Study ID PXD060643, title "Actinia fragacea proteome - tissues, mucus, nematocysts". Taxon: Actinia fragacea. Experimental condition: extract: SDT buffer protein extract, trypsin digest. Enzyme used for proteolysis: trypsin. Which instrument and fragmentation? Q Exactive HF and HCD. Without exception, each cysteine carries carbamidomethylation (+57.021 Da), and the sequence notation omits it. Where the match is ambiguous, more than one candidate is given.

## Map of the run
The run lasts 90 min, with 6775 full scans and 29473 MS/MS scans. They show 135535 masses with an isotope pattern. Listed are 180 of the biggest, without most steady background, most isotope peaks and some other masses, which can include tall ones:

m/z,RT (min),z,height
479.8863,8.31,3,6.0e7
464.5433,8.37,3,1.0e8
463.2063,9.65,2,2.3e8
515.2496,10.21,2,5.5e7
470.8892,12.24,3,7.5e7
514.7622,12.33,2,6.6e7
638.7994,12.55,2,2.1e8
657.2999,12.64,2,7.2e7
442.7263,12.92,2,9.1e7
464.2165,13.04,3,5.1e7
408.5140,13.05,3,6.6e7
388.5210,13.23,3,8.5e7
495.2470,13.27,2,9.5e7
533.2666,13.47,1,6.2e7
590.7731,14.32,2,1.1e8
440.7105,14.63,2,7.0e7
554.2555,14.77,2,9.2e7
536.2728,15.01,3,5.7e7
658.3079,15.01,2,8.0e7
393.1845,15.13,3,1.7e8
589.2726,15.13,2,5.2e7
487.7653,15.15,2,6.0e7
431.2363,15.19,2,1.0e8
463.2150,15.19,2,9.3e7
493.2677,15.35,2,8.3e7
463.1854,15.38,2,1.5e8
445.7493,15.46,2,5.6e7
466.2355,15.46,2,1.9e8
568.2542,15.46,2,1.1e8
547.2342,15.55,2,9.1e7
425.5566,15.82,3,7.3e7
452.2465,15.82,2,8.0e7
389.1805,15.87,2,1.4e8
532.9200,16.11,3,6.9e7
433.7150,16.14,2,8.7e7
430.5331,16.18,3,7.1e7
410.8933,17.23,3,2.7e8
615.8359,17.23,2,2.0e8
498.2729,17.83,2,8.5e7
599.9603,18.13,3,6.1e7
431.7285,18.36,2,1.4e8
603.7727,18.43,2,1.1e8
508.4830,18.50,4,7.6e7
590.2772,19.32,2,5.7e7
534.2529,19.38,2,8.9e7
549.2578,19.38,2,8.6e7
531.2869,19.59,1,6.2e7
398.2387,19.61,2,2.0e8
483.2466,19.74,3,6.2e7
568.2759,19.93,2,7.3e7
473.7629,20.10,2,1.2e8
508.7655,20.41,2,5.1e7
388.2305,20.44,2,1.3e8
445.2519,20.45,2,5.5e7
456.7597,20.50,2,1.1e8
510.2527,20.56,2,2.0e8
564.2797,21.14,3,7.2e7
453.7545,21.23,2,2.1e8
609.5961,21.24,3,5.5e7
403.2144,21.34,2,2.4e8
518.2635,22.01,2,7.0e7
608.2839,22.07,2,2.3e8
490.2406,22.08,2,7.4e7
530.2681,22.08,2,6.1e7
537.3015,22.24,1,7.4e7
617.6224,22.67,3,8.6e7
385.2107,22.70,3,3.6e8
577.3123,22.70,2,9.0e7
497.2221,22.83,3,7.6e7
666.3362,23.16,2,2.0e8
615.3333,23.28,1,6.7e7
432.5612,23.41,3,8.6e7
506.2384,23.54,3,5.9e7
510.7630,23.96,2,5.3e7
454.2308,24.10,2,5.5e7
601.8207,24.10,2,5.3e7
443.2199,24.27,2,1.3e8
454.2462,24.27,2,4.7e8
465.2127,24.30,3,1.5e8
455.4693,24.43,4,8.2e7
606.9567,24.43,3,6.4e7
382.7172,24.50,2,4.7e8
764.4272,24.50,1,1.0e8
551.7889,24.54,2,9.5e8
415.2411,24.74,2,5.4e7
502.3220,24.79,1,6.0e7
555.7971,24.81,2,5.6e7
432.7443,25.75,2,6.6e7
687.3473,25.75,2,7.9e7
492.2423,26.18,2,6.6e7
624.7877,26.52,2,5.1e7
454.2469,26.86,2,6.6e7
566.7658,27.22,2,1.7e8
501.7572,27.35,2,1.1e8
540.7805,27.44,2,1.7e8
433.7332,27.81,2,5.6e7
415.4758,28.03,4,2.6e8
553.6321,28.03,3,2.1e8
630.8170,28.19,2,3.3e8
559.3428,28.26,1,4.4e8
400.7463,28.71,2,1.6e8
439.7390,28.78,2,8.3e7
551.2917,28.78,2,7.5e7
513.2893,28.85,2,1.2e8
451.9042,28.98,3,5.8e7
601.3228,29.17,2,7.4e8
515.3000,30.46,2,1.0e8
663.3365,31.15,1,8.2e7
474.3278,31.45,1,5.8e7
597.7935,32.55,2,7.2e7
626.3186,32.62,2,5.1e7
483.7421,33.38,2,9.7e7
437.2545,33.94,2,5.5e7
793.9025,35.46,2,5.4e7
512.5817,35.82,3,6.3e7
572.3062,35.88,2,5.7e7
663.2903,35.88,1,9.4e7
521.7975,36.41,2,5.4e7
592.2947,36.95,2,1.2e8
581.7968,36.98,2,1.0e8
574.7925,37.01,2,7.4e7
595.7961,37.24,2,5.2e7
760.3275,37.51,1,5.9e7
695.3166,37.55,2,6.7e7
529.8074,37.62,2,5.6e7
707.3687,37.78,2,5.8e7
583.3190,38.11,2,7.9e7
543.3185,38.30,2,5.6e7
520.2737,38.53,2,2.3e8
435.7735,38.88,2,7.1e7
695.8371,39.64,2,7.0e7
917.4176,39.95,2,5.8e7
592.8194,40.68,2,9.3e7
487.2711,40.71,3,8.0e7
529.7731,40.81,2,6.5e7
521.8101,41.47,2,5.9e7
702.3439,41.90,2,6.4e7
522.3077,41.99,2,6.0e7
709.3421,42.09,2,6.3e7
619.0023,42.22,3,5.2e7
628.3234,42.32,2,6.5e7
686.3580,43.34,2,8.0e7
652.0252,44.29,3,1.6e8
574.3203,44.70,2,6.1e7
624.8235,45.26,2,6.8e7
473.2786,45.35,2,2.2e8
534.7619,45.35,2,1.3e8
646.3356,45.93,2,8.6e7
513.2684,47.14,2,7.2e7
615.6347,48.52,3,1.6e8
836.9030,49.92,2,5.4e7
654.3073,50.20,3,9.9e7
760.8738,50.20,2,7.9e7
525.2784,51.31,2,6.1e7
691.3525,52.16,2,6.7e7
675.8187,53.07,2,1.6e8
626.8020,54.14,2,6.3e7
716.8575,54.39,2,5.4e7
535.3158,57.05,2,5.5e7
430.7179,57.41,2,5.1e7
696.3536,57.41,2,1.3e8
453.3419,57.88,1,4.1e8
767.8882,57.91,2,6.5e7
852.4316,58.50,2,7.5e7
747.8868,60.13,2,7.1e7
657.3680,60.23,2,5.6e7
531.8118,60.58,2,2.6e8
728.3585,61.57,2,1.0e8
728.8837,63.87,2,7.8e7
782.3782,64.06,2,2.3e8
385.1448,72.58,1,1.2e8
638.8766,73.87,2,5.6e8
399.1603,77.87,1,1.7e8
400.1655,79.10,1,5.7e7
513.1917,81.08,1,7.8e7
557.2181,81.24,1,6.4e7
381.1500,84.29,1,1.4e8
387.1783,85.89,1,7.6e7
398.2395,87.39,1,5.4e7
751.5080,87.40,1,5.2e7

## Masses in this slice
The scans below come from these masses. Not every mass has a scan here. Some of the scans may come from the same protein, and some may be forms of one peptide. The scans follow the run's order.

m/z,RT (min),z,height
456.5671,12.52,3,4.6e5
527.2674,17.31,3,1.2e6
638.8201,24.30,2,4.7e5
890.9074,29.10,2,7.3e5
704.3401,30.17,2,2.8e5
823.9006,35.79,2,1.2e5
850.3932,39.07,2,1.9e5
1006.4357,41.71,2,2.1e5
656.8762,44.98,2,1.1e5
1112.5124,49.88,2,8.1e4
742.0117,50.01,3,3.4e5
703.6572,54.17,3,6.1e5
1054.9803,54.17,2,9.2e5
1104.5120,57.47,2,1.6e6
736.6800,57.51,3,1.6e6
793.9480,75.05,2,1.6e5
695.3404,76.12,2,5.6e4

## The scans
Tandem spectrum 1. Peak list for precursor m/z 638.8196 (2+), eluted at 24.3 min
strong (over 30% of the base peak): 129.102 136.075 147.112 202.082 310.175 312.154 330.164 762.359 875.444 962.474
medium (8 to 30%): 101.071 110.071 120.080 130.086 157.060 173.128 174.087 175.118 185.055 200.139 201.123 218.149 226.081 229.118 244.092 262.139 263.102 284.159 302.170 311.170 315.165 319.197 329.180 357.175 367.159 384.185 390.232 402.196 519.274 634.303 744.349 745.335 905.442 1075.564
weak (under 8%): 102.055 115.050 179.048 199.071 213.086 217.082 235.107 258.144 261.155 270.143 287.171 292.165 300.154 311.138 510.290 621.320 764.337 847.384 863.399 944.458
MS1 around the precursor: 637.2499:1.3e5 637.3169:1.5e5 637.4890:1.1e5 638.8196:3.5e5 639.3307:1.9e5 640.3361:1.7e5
Peak labels: y(1) 147.112 | y(2) 218.149 | y(3) 319.197 | y(4) 390.232 | y(5) 519.274 | y(6) 634.303 | y(7) 762.359 | y(8) 875.444 | y(9) 962.474 | y(10) 1075.564 | b(2) 202.082 | b(3) 315.165 | b(4) 402.196 | y(1)-H2O 129.102 | y(1)-NH3 130.086 | y(2)-H2O 200.139 | y(2)-NH3 201.123 | y(3)-NH3 302.170 | y(7)-H2O 744.349 | y(7)-NH3 745.335 | y(9)-H2O 944.458 | b(2)-NH3 185.055 | b(4)-H2O 384.185 | a(2) 174.087 | a(3) 287.171 | internal-QD 244.092 | internal-SIQ-H2O 311.170 | internal-SIQ 329.180 | internal-IQD 357.175 | imm(Q) 101.071 | imm(E) 102.055
Plausible peptides:
1) SNLSIQDEATAK (high)

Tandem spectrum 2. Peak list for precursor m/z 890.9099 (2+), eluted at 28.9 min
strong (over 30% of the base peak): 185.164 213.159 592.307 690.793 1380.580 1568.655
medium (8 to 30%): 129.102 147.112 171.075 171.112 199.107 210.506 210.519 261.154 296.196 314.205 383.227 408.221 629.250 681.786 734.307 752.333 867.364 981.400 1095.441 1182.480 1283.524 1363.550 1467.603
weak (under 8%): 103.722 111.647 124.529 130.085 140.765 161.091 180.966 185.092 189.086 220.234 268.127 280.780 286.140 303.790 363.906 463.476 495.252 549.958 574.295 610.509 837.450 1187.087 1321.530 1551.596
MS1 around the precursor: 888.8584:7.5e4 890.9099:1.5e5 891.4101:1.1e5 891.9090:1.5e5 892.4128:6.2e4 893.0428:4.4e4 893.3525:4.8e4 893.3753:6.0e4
Peak labels: no assignments
Plausible peptides: unknown

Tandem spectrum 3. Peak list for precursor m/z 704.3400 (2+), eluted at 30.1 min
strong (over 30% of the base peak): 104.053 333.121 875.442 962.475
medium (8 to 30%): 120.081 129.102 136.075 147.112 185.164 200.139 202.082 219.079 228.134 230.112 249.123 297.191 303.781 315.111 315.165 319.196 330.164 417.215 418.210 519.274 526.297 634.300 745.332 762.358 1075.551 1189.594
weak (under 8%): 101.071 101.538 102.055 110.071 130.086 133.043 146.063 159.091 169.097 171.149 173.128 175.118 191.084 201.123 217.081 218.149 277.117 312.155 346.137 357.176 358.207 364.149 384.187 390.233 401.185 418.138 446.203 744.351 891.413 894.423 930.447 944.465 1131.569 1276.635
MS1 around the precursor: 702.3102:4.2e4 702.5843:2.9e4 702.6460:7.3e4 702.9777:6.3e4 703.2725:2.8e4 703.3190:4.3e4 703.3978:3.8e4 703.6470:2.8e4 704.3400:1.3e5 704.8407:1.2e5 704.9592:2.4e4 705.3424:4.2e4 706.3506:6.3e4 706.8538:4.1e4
Compared with scan 1, the neutral mass is about 131.04 Da heavier. Recurring here: scan 1's y(3), y(4), y(5), y(6), y(7), y(8), y(9) and y(10). Moved by the same mass: that scan's b(2) to 333.121 (b(3) here), b(3) to 446.203 (b(4) here).
Peak labels: y(1) 147.112 | y(2) 218.149 | y(3) 319.196 | y(4) 390.233 | y(5) 519.274 | y(6) 634.300 | y(7) 762.358 | y(8) 875.442 | y(9) 962.475 | y(10) 1075.551 | y(11) 1189.594 | y(12) 1276.635 | b(2) 219.079 | b(3) 333.121 | b(4) 446.203 | y(1)-H2O 129.102 | y(1)-NH3 130.086 | y(2)-H2O 200.139 | y(2)-NH3 201.123 | y(7)-H2O 744.351 | y(7)-NH3 745.332 | y(9)-H2O 944.465 | b(3)-H2O 315.111 | a(2) 191.084 | a(4) 418.210 | internal-SN 202.082 | internal-NL 228.134 | internal-SNL 315.165 | internal-IQD 357.176 | imm(Q) 101.071 | imm(E) 102.055 | imm(M) 104.053
Plausible peptides:
1) MSNLSIQDEATAK (high)

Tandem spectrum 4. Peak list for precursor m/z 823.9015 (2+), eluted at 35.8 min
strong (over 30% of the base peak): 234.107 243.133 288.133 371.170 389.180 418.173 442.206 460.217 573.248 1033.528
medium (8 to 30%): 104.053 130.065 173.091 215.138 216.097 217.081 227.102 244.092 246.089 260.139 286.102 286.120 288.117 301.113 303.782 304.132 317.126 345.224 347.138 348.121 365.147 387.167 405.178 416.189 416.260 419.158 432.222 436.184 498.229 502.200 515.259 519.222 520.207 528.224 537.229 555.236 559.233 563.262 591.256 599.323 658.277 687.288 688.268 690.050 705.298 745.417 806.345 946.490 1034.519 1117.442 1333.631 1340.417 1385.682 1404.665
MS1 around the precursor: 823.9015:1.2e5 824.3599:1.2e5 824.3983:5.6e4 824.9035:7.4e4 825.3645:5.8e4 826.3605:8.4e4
Peak labels: y(3) 345.224 | y(4) 416.260 | y(7) 745.417 | y(9) 946.490 | y(10) 1033.528 | y(13) 1333.631 | y(14) 1404.665 | b(2) 243.133 | a(2) 215.138
Plausible peptides:
1) LEAGDQSSNSELAGLR (fairly high)

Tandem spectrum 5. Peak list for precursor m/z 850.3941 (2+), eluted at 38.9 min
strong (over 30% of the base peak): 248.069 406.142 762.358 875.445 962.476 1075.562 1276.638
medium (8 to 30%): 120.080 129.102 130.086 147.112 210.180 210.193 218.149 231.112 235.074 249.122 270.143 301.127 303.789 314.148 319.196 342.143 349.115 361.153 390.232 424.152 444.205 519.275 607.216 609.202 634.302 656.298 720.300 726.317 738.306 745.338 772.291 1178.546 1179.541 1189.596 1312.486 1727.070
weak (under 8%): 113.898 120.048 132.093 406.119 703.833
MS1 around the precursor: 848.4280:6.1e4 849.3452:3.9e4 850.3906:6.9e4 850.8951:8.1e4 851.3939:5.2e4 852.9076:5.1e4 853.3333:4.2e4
Against scan 3, this peptide measures about 292.11 Da heavier. Recurring here: that scan's y(5), y(6), y(7), y(8), y(9), y(10), y(11) and y(12). Moved by the same mass: scan 3's b(4) to 738.306 (b(6) here).
Peak labels: y(1) 147.112 | y(2) 218.149 | y(3) 319.196 | y(4) 390.232 | y(5) 519.275 | y(6) 634.302 | y(7) 762.358 | y(8) 875.445 | y(9) 962.476 | y(10) 1075.562 | y(11) 1189.596 | y(12) 1276.638 | b(3) 424.152 | b(6) 738.306 | y(1)-H2O 129.102 | y(1)-NH3 130.086 | y(7)-NH3 745.338 | b(3)-H2O 406.142 | b(5)-H2O 607.216 | b(6)-H2O 720.300 | a(2) 249.122 | internal-M(ox)S 235.074 | internal-M(ox)SN 349.115 | internal-SIQD 444.205 | imm(F) 120.080
Plausible peptides:
1) EFM(ox)SNLSIQDEATAK (high)

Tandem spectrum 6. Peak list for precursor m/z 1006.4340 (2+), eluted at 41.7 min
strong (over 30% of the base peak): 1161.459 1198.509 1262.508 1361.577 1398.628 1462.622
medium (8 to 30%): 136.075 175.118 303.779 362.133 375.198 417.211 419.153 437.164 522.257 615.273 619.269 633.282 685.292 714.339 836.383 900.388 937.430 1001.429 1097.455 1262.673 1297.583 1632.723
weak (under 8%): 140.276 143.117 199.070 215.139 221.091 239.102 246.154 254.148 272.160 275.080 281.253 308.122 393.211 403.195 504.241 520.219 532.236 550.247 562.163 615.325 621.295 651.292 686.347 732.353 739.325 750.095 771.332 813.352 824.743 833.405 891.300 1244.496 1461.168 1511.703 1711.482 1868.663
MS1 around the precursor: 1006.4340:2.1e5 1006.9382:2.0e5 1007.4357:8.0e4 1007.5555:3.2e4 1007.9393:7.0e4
Peak labels: y(1) 175.118 | y(2) 246.154 | y(3) 375.198 | y(5) 685.292 | y(6) 813.352 | y(7) 900.388 | y(8) 1001.429 | y(9) 1161.459 | y(10) 1262.508 | y(11) 1361.577 | y(12) 1462.622 | y(14) 1632.723 | b(4) 437.164 | b(5) 550.247 | b(6) 651.292 | y(5)-CH4SO 621.295 | y(7)-CH4SO 836.383 | y(8)-CH4SO 937.430 | y(9)-CH4SO 1097.455 | y(10)-CH4SO 1198.509 | y(10)-H2O 1244.496 | y(11)-CH4SO 1297.583 | y(12)-CH4SO 1398.628 | y(13)-CH4SO 1511.703 | b(2)-H2O 199.070 | b(3)-H2O 362.133 | b(4)-H2O 419.153 | b(5)-H2O 532.236 | b(6)-H2O 633.282 | b(7)-H2O 732.353 | b(8)-H2O 833.405 | internal-LT 215.139 | internal-YG 221.091 | internal-GLT-H2O 254.148 | internal-GLT 272.160 | internal-SYG 308.122 | imm(Y) 136.075
Plausible peptides:
1) ESYGLTVTCTSQYM(ox)EAR (high)

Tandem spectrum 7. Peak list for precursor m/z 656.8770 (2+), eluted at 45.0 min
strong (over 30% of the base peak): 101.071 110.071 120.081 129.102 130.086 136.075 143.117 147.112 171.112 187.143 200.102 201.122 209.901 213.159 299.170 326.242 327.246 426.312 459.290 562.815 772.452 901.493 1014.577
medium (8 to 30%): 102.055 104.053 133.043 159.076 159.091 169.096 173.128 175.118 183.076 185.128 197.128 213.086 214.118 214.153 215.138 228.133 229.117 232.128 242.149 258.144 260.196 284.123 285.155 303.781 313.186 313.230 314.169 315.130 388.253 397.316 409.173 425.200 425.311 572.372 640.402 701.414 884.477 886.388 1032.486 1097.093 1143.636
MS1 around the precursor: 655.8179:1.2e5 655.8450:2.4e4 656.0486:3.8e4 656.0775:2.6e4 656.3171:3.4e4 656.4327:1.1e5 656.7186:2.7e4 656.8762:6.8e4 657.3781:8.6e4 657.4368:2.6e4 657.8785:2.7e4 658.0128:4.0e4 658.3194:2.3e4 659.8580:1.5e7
Peak labels: y(1) 147.112 | y(3) 388.253 | y(4) 459.290 | y(5) 572.372 | y(6) 701.414 | y(7) 772.452 | y(8) 901.493 | y(9) 1014.577 | b(2) 171.112 | b(3) 299.170 | y(1)-H2O 129.102 | y(1)-NH3 130.086 | y(2)-NH3 258.144 | y(10)-H2O 2+ 562.815 | a(2) 143.117 | internal-AQL 313.186 | internal-LEA 314.169 | imm(Q) 101.071 | imm(E) 102.055
Plausible peptides:
1) VAQLEAELALQK (high)

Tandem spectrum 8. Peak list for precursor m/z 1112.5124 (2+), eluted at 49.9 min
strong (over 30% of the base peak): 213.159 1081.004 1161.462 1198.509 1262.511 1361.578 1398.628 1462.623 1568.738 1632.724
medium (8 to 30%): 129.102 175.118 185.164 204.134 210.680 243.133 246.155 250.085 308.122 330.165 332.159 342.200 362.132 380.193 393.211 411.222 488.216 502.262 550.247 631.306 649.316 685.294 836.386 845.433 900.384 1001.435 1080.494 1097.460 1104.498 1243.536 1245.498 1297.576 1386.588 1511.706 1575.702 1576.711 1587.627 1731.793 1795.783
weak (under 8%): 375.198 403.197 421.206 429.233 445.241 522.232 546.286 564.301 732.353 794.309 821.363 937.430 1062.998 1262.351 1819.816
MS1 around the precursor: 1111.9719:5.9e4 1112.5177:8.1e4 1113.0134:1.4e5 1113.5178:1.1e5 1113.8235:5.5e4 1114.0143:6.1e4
Relative to scan 6, this peptide measures about 212.16 Da heavier. The peaks in common include scan 6's y(5), y(7), y(8), y(9), y(10), y(11), y(12) and y(14). Shifted by that mass: that scan's b(4) to 649.316 (b(6) here).
Peak labels: y(1) 175.118 | y(2) 246.155 | y(3) 375.198 | y(4) 522.232 | y(5) 685.294 | y(7) 900.384 | y(8) 1001.435 | y(9) 1161.462 | y(10) 1262.511 | y(11) 1361.578 | y(12) 1462.623 | y(13) 1575.702 | y(14) 1632.724 | y(15) 1795.783 | b(2) 213.159 | b(3) 342.200 | b(4) 429.233 | b(6) 649.316 | y(7)-CH4SO 836.386 | y(8)-CH4SO 937.430 | y(9)-CH4SO 1097.460 | y(10)-CH4SO 1198.509 | y(11)-CH4SO 1297.576 | y(12)-CH4SO 1398.628 | y(13)-CH4SO 1511.706 | y(14)-CH4SO 1568.738 | y(15)-CH4SO 1731.793 | b(4)-H2O 411.222 | b(6)-H2O 631.306 | b(8)-H2O 845.433 | a(2) 185.164 | internal-LE 243.133 | internal-SYG 308.122 | internal-LES 330.165 | internal-SYGL 421.206 | y(13) isotope 1576.711
Plausible peptides:
1) VLESYGLTVTCTSQYM(ox)EAR (high)

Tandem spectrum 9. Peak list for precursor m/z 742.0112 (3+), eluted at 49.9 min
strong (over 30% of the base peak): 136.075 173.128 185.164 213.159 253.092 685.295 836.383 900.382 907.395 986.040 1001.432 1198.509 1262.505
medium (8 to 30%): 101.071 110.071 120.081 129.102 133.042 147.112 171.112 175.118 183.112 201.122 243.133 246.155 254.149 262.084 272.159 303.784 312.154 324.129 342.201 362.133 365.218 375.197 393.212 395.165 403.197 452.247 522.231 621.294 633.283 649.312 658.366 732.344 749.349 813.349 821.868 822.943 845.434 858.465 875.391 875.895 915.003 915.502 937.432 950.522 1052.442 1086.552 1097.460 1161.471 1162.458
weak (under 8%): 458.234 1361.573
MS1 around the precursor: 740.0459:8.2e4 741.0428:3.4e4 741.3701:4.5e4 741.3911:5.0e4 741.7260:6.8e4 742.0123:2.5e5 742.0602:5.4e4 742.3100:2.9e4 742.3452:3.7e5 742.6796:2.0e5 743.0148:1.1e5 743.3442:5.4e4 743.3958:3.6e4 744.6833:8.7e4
Same neutral mass as scan 8, at another charge and at about the same time. Shared peaks include scan 8's y(3), y(4), y(5), y(7), y(8), y(9), y(10) and y(11).
Peak labels: y(1) 175.118 | y(2) 246.155 | y(3) 375.197 | y(4) 522.231 | y(5) 685.295 | y(6) 813.349 | y(7) 900.382 | y(8) 1001.432 | y(9) 1161.471 | y(10) 1262.505 | y(11) 1361.573 | b(2) 213.159 | b(3) 342.201 | b(6) 649.312 | y(4)-CH4SO 458.234 | y(5)-CH4SO 621.294 | y(6)-CH4SO 749.349 | y(7)-CH4SO 836.383 | y(8)-CH4SO 937.432 | y(9)-CH4SO 1097.460 | y(10)-CH4SO 1198.509 | b(8)-H2O 845.434 | a(2) 185.164 | internal-GLT-H2O 254.149 | internal-GLT 272.159 | imm(Q) 101.071 | imm(C(cam)) 133.042 | imm(Y) 136.075
Plausible peptides:
1) VLESYGLTVTCTSQYM(ox)EAR (high)

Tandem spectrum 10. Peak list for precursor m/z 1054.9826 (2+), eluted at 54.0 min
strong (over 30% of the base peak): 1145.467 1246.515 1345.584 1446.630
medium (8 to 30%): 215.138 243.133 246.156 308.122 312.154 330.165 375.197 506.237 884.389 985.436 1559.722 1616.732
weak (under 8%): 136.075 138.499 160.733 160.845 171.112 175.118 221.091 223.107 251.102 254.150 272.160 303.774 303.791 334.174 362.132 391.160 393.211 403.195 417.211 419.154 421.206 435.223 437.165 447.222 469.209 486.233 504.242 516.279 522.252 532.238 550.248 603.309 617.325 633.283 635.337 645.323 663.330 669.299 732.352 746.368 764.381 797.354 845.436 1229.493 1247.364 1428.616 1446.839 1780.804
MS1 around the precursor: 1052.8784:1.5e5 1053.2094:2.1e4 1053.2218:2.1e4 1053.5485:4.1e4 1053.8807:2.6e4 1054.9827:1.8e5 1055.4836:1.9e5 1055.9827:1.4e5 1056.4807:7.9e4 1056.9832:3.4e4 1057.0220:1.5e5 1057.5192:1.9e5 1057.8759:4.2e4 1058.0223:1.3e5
Against scan 6, this peptide measures about 97.10 Da heavier. Shared peaks include scan 6's y(1), y(2) and y(3). Moved by the same mass: that scan's y(12) to 1559.722 (y(13) here).
Peak labels: y(1) 175.118 | y(2) 246.156 | y(3) 375.197 | y(4) 506.237 | y(5) 669.299 | y(6) 797.354 | y(7) 884.389 | y(8) 985.436 | y(9) 1145.467 | y(10) 1246.515 | y(11) 1345.584 | y(12) 1446.630 | y(13) 1559.722 | y(14) 1616.732 | b(2) 243.133 | b(3) 330.165 | b(5) 550.248 | b(6) 663.330 | b(7) 764.381 | y(10)-NH3 1229.493 | y(12)-H2O 1428.616 | b(3)-H2O 312.154 | b(5)-H2O 532.238 | b(6)-H2O 645.323 | b(7)-H2O 746.368 | b(8)-H2O 845.436 | a(2) 215.138 | a(5) 522.252 | a(6) 635.337 | internal-GL 171.112 | internal-YG 221.091 | internal-SY-CO 223.107 | internal-SY 251.102 | internal-GLT-H2O 254.150 | internal-GLT 272.160 | internal-SYG 308.122 | internal-YGL 334.174 | internal-SYGL 421.206 | internal-YGLT 435.223 | internal-ESYG 437.165 | imm(Y) 136.075
Plausible peptides:
1) LESYGLTVTCTSQYMEAR (high)

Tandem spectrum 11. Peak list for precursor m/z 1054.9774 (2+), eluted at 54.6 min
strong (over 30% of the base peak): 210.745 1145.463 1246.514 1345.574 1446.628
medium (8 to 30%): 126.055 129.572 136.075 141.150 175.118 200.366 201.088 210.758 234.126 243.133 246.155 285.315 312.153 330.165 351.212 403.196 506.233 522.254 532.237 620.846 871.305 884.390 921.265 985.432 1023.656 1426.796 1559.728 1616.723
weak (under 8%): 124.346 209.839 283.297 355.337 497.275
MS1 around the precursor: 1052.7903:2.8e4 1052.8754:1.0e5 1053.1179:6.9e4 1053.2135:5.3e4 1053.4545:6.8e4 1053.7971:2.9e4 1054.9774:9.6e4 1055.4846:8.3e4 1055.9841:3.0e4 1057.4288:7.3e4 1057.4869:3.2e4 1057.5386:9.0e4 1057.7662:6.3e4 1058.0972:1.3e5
The same precursor as scan 10. Shared peaks include scan 10's y(7), y(8), y(9), y(10), y(11), y(12), y(13) and y(14).
Peak labels: y(1) 175.118 | y(2) 246.155 | y(4) 506.233 | y(7) 884.390 | y(8) 985.432 | y(9) 1145.463 | y(10) 1246.514 | y(11) 1345.574 | y(12) 1446.628 | y(13) 1559.728 | y(14) 1616.723 | b(2) 243.133 | b(3) 330.165 | b(3)-H2O 312.153 | b(5)-H2O 532.237 | internal-EA 201.088 | imm(Y) 136.075
Plausible peptides:
1) LESYGLTVTCTSQYMEAR (high)

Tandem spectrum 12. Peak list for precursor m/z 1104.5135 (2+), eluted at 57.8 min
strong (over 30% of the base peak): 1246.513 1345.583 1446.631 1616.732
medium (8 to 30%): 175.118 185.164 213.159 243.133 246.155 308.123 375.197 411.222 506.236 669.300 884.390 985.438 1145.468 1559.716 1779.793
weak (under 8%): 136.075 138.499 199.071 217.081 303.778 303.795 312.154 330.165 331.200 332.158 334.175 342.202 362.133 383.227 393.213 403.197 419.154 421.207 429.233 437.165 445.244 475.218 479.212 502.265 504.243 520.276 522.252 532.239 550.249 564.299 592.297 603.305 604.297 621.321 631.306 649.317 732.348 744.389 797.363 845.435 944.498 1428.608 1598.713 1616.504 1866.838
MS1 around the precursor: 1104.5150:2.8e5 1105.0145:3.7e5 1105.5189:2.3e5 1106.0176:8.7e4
Compared with scan 8, the neutral mass is about 16.00 Da lighter. Recurring here: that scan's b(2), b(3), b(4), b(6), y(1), y(2) and y(3). Moved by the same mass: scan 8's y(4) to 506.236, y(5) to 669.300, y(7) to 884.390, y(8) to 985.438, y(9) to 1145.468.
Peak labels: y(1) 175.118 | y(2) 246.155 | y(3) 375.197 | y(4) 506.236 | y(5) 669.300 | y(6) 797.363 | y(7) 884.390 | y(8) 985.438 | y(9) 1145.468 | y(10) 1246.513 | y(11) 1345.583 | y(12) 1446.631 | y(13) 1559.716 | y(14) 1616.732 | y(15) 1779.793 | y(16) 1866.838 | b(2) 213.159 | b(3) 342.202 | b(4) 429.233 | b(5) 592.297 | b(6) 649.317 | y(12)-H2O 1428.608 | y(14)-H2O 1598.713 | b(4)-H2O 411.222 | b(6)-H2O 631.306 | b(7)-H2O 744.389 | b(8)-H2O 845.435 | b(9)-H2O 944.498 | a(2) 185.164 | a(5) 564.299 | a(6) 621.321 | internal-ES-H2O 199.071 | internal-ES 217.081 | internal-LE 243.133 | internal-SYG 308.123 | internal-LES-H2O 312.154 | internal-LES 330.165 | internal-YGL 334.175 | internal-SYGL 421.207 | internal-ESYG 437.165 | imm(Y) 136.075
Plausible peptides:
1) VLESYGLTVTCTSQYMEAR (high)

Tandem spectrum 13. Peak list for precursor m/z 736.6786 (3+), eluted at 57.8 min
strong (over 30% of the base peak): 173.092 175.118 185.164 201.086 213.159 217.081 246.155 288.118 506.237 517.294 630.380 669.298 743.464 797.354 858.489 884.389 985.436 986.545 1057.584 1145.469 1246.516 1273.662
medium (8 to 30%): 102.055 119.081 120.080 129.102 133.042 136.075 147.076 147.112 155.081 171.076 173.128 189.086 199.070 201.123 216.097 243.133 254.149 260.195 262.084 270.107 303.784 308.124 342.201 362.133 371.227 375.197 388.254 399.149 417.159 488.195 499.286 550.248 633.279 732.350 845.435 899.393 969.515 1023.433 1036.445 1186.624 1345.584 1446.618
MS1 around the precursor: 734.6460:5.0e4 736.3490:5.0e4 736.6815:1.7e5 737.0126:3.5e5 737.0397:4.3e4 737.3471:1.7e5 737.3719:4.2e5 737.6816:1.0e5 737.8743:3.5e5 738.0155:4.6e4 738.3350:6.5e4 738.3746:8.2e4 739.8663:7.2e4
Same neutral mass as scan 12, in a different charge state and at about the same time. Recurring here: scan 12's y(5), y(6), y(7), y(8), y(9), y(10), y(11) and y(12).
Peak labels: y(1) 175.118 | y(2) 246.155 | y(3) 375.197 | y(4) 506.237 | y(5) 669.298 | y(6) 797.354 | y(7) 884.389 | y(8) 985.436 | y(9) 1145.469 | y(10) 1246.516 | y(11) 1345.584 | y(12) 1446.618 | b(2) 213.159 | b(3) 342.201 | b(8)-H2O 845.435 | a(2) 185.164 | internal-TS-H2O 171.076 | internal-EA-CO 173.092 | internal-TV-CO 173.128 | internal-TS 189.086 | internal-ES-H2O 199.070 | internal-EA 201.086 | internal-TV 201.123 | internal-SQ 216.097 | internal-ES 217.081 | internal-LE 243.133 | internal-TC 262.084 | internal-SYG 308.124 | internal-GLTV 371.227 | imm(E) 102.055 | imm(C(cam)) 133.042 | imm(Y) 136.075
Plausible peptides:
1) VLESYGLTVTCTSQYMEAR (high)

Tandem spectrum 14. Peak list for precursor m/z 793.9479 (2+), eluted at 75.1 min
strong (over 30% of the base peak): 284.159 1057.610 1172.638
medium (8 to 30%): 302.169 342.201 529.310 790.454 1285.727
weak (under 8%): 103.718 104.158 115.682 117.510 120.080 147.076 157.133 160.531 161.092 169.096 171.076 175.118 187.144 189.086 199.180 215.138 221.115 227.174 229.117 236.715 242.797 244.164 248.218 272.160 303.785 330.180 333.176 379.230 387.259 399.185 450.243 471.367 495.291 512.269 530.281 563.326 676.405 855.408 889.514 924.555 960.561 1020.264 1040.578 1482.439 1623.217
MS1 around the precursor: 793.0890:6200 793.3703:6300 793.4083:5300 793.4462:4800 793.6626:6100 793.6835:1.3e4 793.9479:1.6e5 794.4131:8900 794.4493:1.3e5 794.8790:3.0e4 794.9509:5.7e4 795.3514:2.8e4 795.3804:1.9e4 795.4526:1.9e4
Peak labels: y(1) 175.118 | y(3) 450.243 | y(4) 563.326 | y(5) 676.405 | y(6) 790.454 | y(7) 889.514 | y(8) 960.561 | y(9) 1057.610 | y(9) 2+ 529.310 | y(10) 1172.638 | y(11) 1285.727 | b(2) 189.086 | b(3) 302.169 | b(5) 530.281 | y(9)-NH3 1040.578 | b(2)-H2O 171.076 | b(3)-H2O 284.159 | b(5)-H2O 512.269 | a(2) 161.092 | internal-PA 169.096 | internal-TL-CO 187.144 | internal-LL-CO 199.180 | internal-TL 215.138 | internal-LL 227.174 | internal-LD 229.117 | internal-LLD 342.201 | internal-PAVNL 495.291 | imm(F) 120.080
Plausible peptides:
1) STLLDPAVNLLFQR (high)

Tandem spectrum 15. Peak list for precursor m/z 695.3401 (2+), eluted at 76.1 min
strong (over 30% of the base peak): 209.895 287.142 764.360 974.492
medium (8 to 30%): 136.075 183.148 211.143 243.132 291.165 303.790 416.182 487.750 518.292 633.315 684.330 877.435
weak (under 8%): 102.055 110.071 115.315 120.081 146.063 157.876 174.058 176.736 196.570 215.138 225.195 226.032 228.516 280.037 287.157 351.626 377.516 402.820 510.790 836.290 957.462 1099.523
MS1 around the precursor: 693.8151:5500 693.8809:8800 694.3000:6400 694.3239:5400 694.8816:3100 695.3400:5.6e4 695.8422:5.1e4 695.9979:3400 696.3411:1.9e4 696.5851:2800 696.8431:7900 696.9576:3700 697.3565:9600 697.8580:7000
Peak labels: y(3) 291.165 | y(5) 518.292 | y(6) 633.315 | y(7) 764.360 | y(8) 877.435 | y(9) 974.492 | y(9) 2+ 487.750 | b(1) 174.058 | b(2) 287.142 | b(3) 416.182 | b(9) 1099.523 | y(9)-NH3 957.462 | a(1) 146.063 | internal-PL-CO 183.148 | internal-PL 211.143 | internal-LE-CO 215.138 | internal-LE 243.132 | imm(E) 102.055
Plausible peptides:
1) (ac)-MLEPLMDNLGSK (high)

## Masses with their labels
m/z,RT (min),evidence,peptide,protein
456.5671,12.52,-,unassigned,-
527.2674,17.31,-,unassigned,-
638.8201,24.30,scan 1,SNLSIQDEATAK,Flagellar radial spoke protein 2-like (A0A6P8INH3)
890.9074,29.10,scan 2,unassigned,-
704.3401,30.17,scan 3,MSNLSIQDEATAK,Flagellar radial spoke protein 2-like (A0A6P8INH3)
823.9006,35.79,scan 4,LEAGDQSSNSELAGLR,Pre-mRNA-splicing regulator WTAP-like (A0A6P8HW96)
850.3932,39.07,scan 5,EFM(ox)SNLSIQDEATAK,Flagellar radial spoke protein 2-like (A0A6P8INH3)
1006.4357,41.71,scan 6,ESYGLTVTCTSQYM(ox)EAR,ZP domain-containing protein-like (A0A6P8H8V9)
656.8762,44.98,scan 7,VAQLEAELALQK,Pre-mRNA-splicing regulator WTAP-like (A0A6P8HW96)
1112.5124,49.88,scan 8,VLESYGLTVTCTSQYM(ox)EAR,ZP domain-containing protein-like (A0A6P8H8V9)
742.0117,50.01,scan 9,VLESYGLTVTCTSQYM(ox)EAR,ZP domain-containing protein-like (A0A6P8H8V9)
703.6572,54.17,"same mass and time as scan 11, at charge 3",LESYGLTVTCTSQYMEAR,ZP domain-containing protein-like (A0A6P8H8V9)
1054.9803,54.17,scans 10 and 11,LESYGLTVTCTSQYMEAR,ZP domain-containing protein-like (A0A6P8H8V9)
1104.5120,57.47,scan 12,VLESYGLTVTCTSQYMEAR,ZP domain-containing protein-like (A0A6P8H8V9)
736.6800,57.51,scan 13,VLESYGLTVTCTSQYMEAR,ZP domain-containing protein-like (A0A6P8H8V9)
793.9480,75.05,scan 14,STLLDPAVNLLFQR,Pre-mRNA-splicing regulator WTAP-like (A0A6P8HW96)
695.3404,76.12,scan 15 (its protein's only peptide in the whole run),(ac)-MLEPLMDNLGSK,Probable bifunctional dTTP/UTP pyrophosphatase/methyltransferase protein (A0A6P8HZ99) (rests on one peptide)

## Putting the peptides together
- Scans 1, 3 and 5: 3 peptides of Flagellar radial spoke protein 2-like (LOC116303235, A0A6P8INH3, Actinia tenebrosa). These scans cover residues 48-62 of its 187 residues.
- Scans 4, 7 and 14: 3 peptides of Pre-mRNA-splicing regulator WTAP-like (LOC116295831, A0A6P8HW96, Actinia tenebrosa). These scans cover residues 58-73, 127-140 and 197-208 of its 421 residues.
- Scans 6, 8, 9, 10, 11, 12 and 13: 3 peptides of ZP domain-containing protein-like (LOC116286477, A0A6P8H8V9, Actinia tenebrosa). These scans cover residues 43-61 of its 392 residues.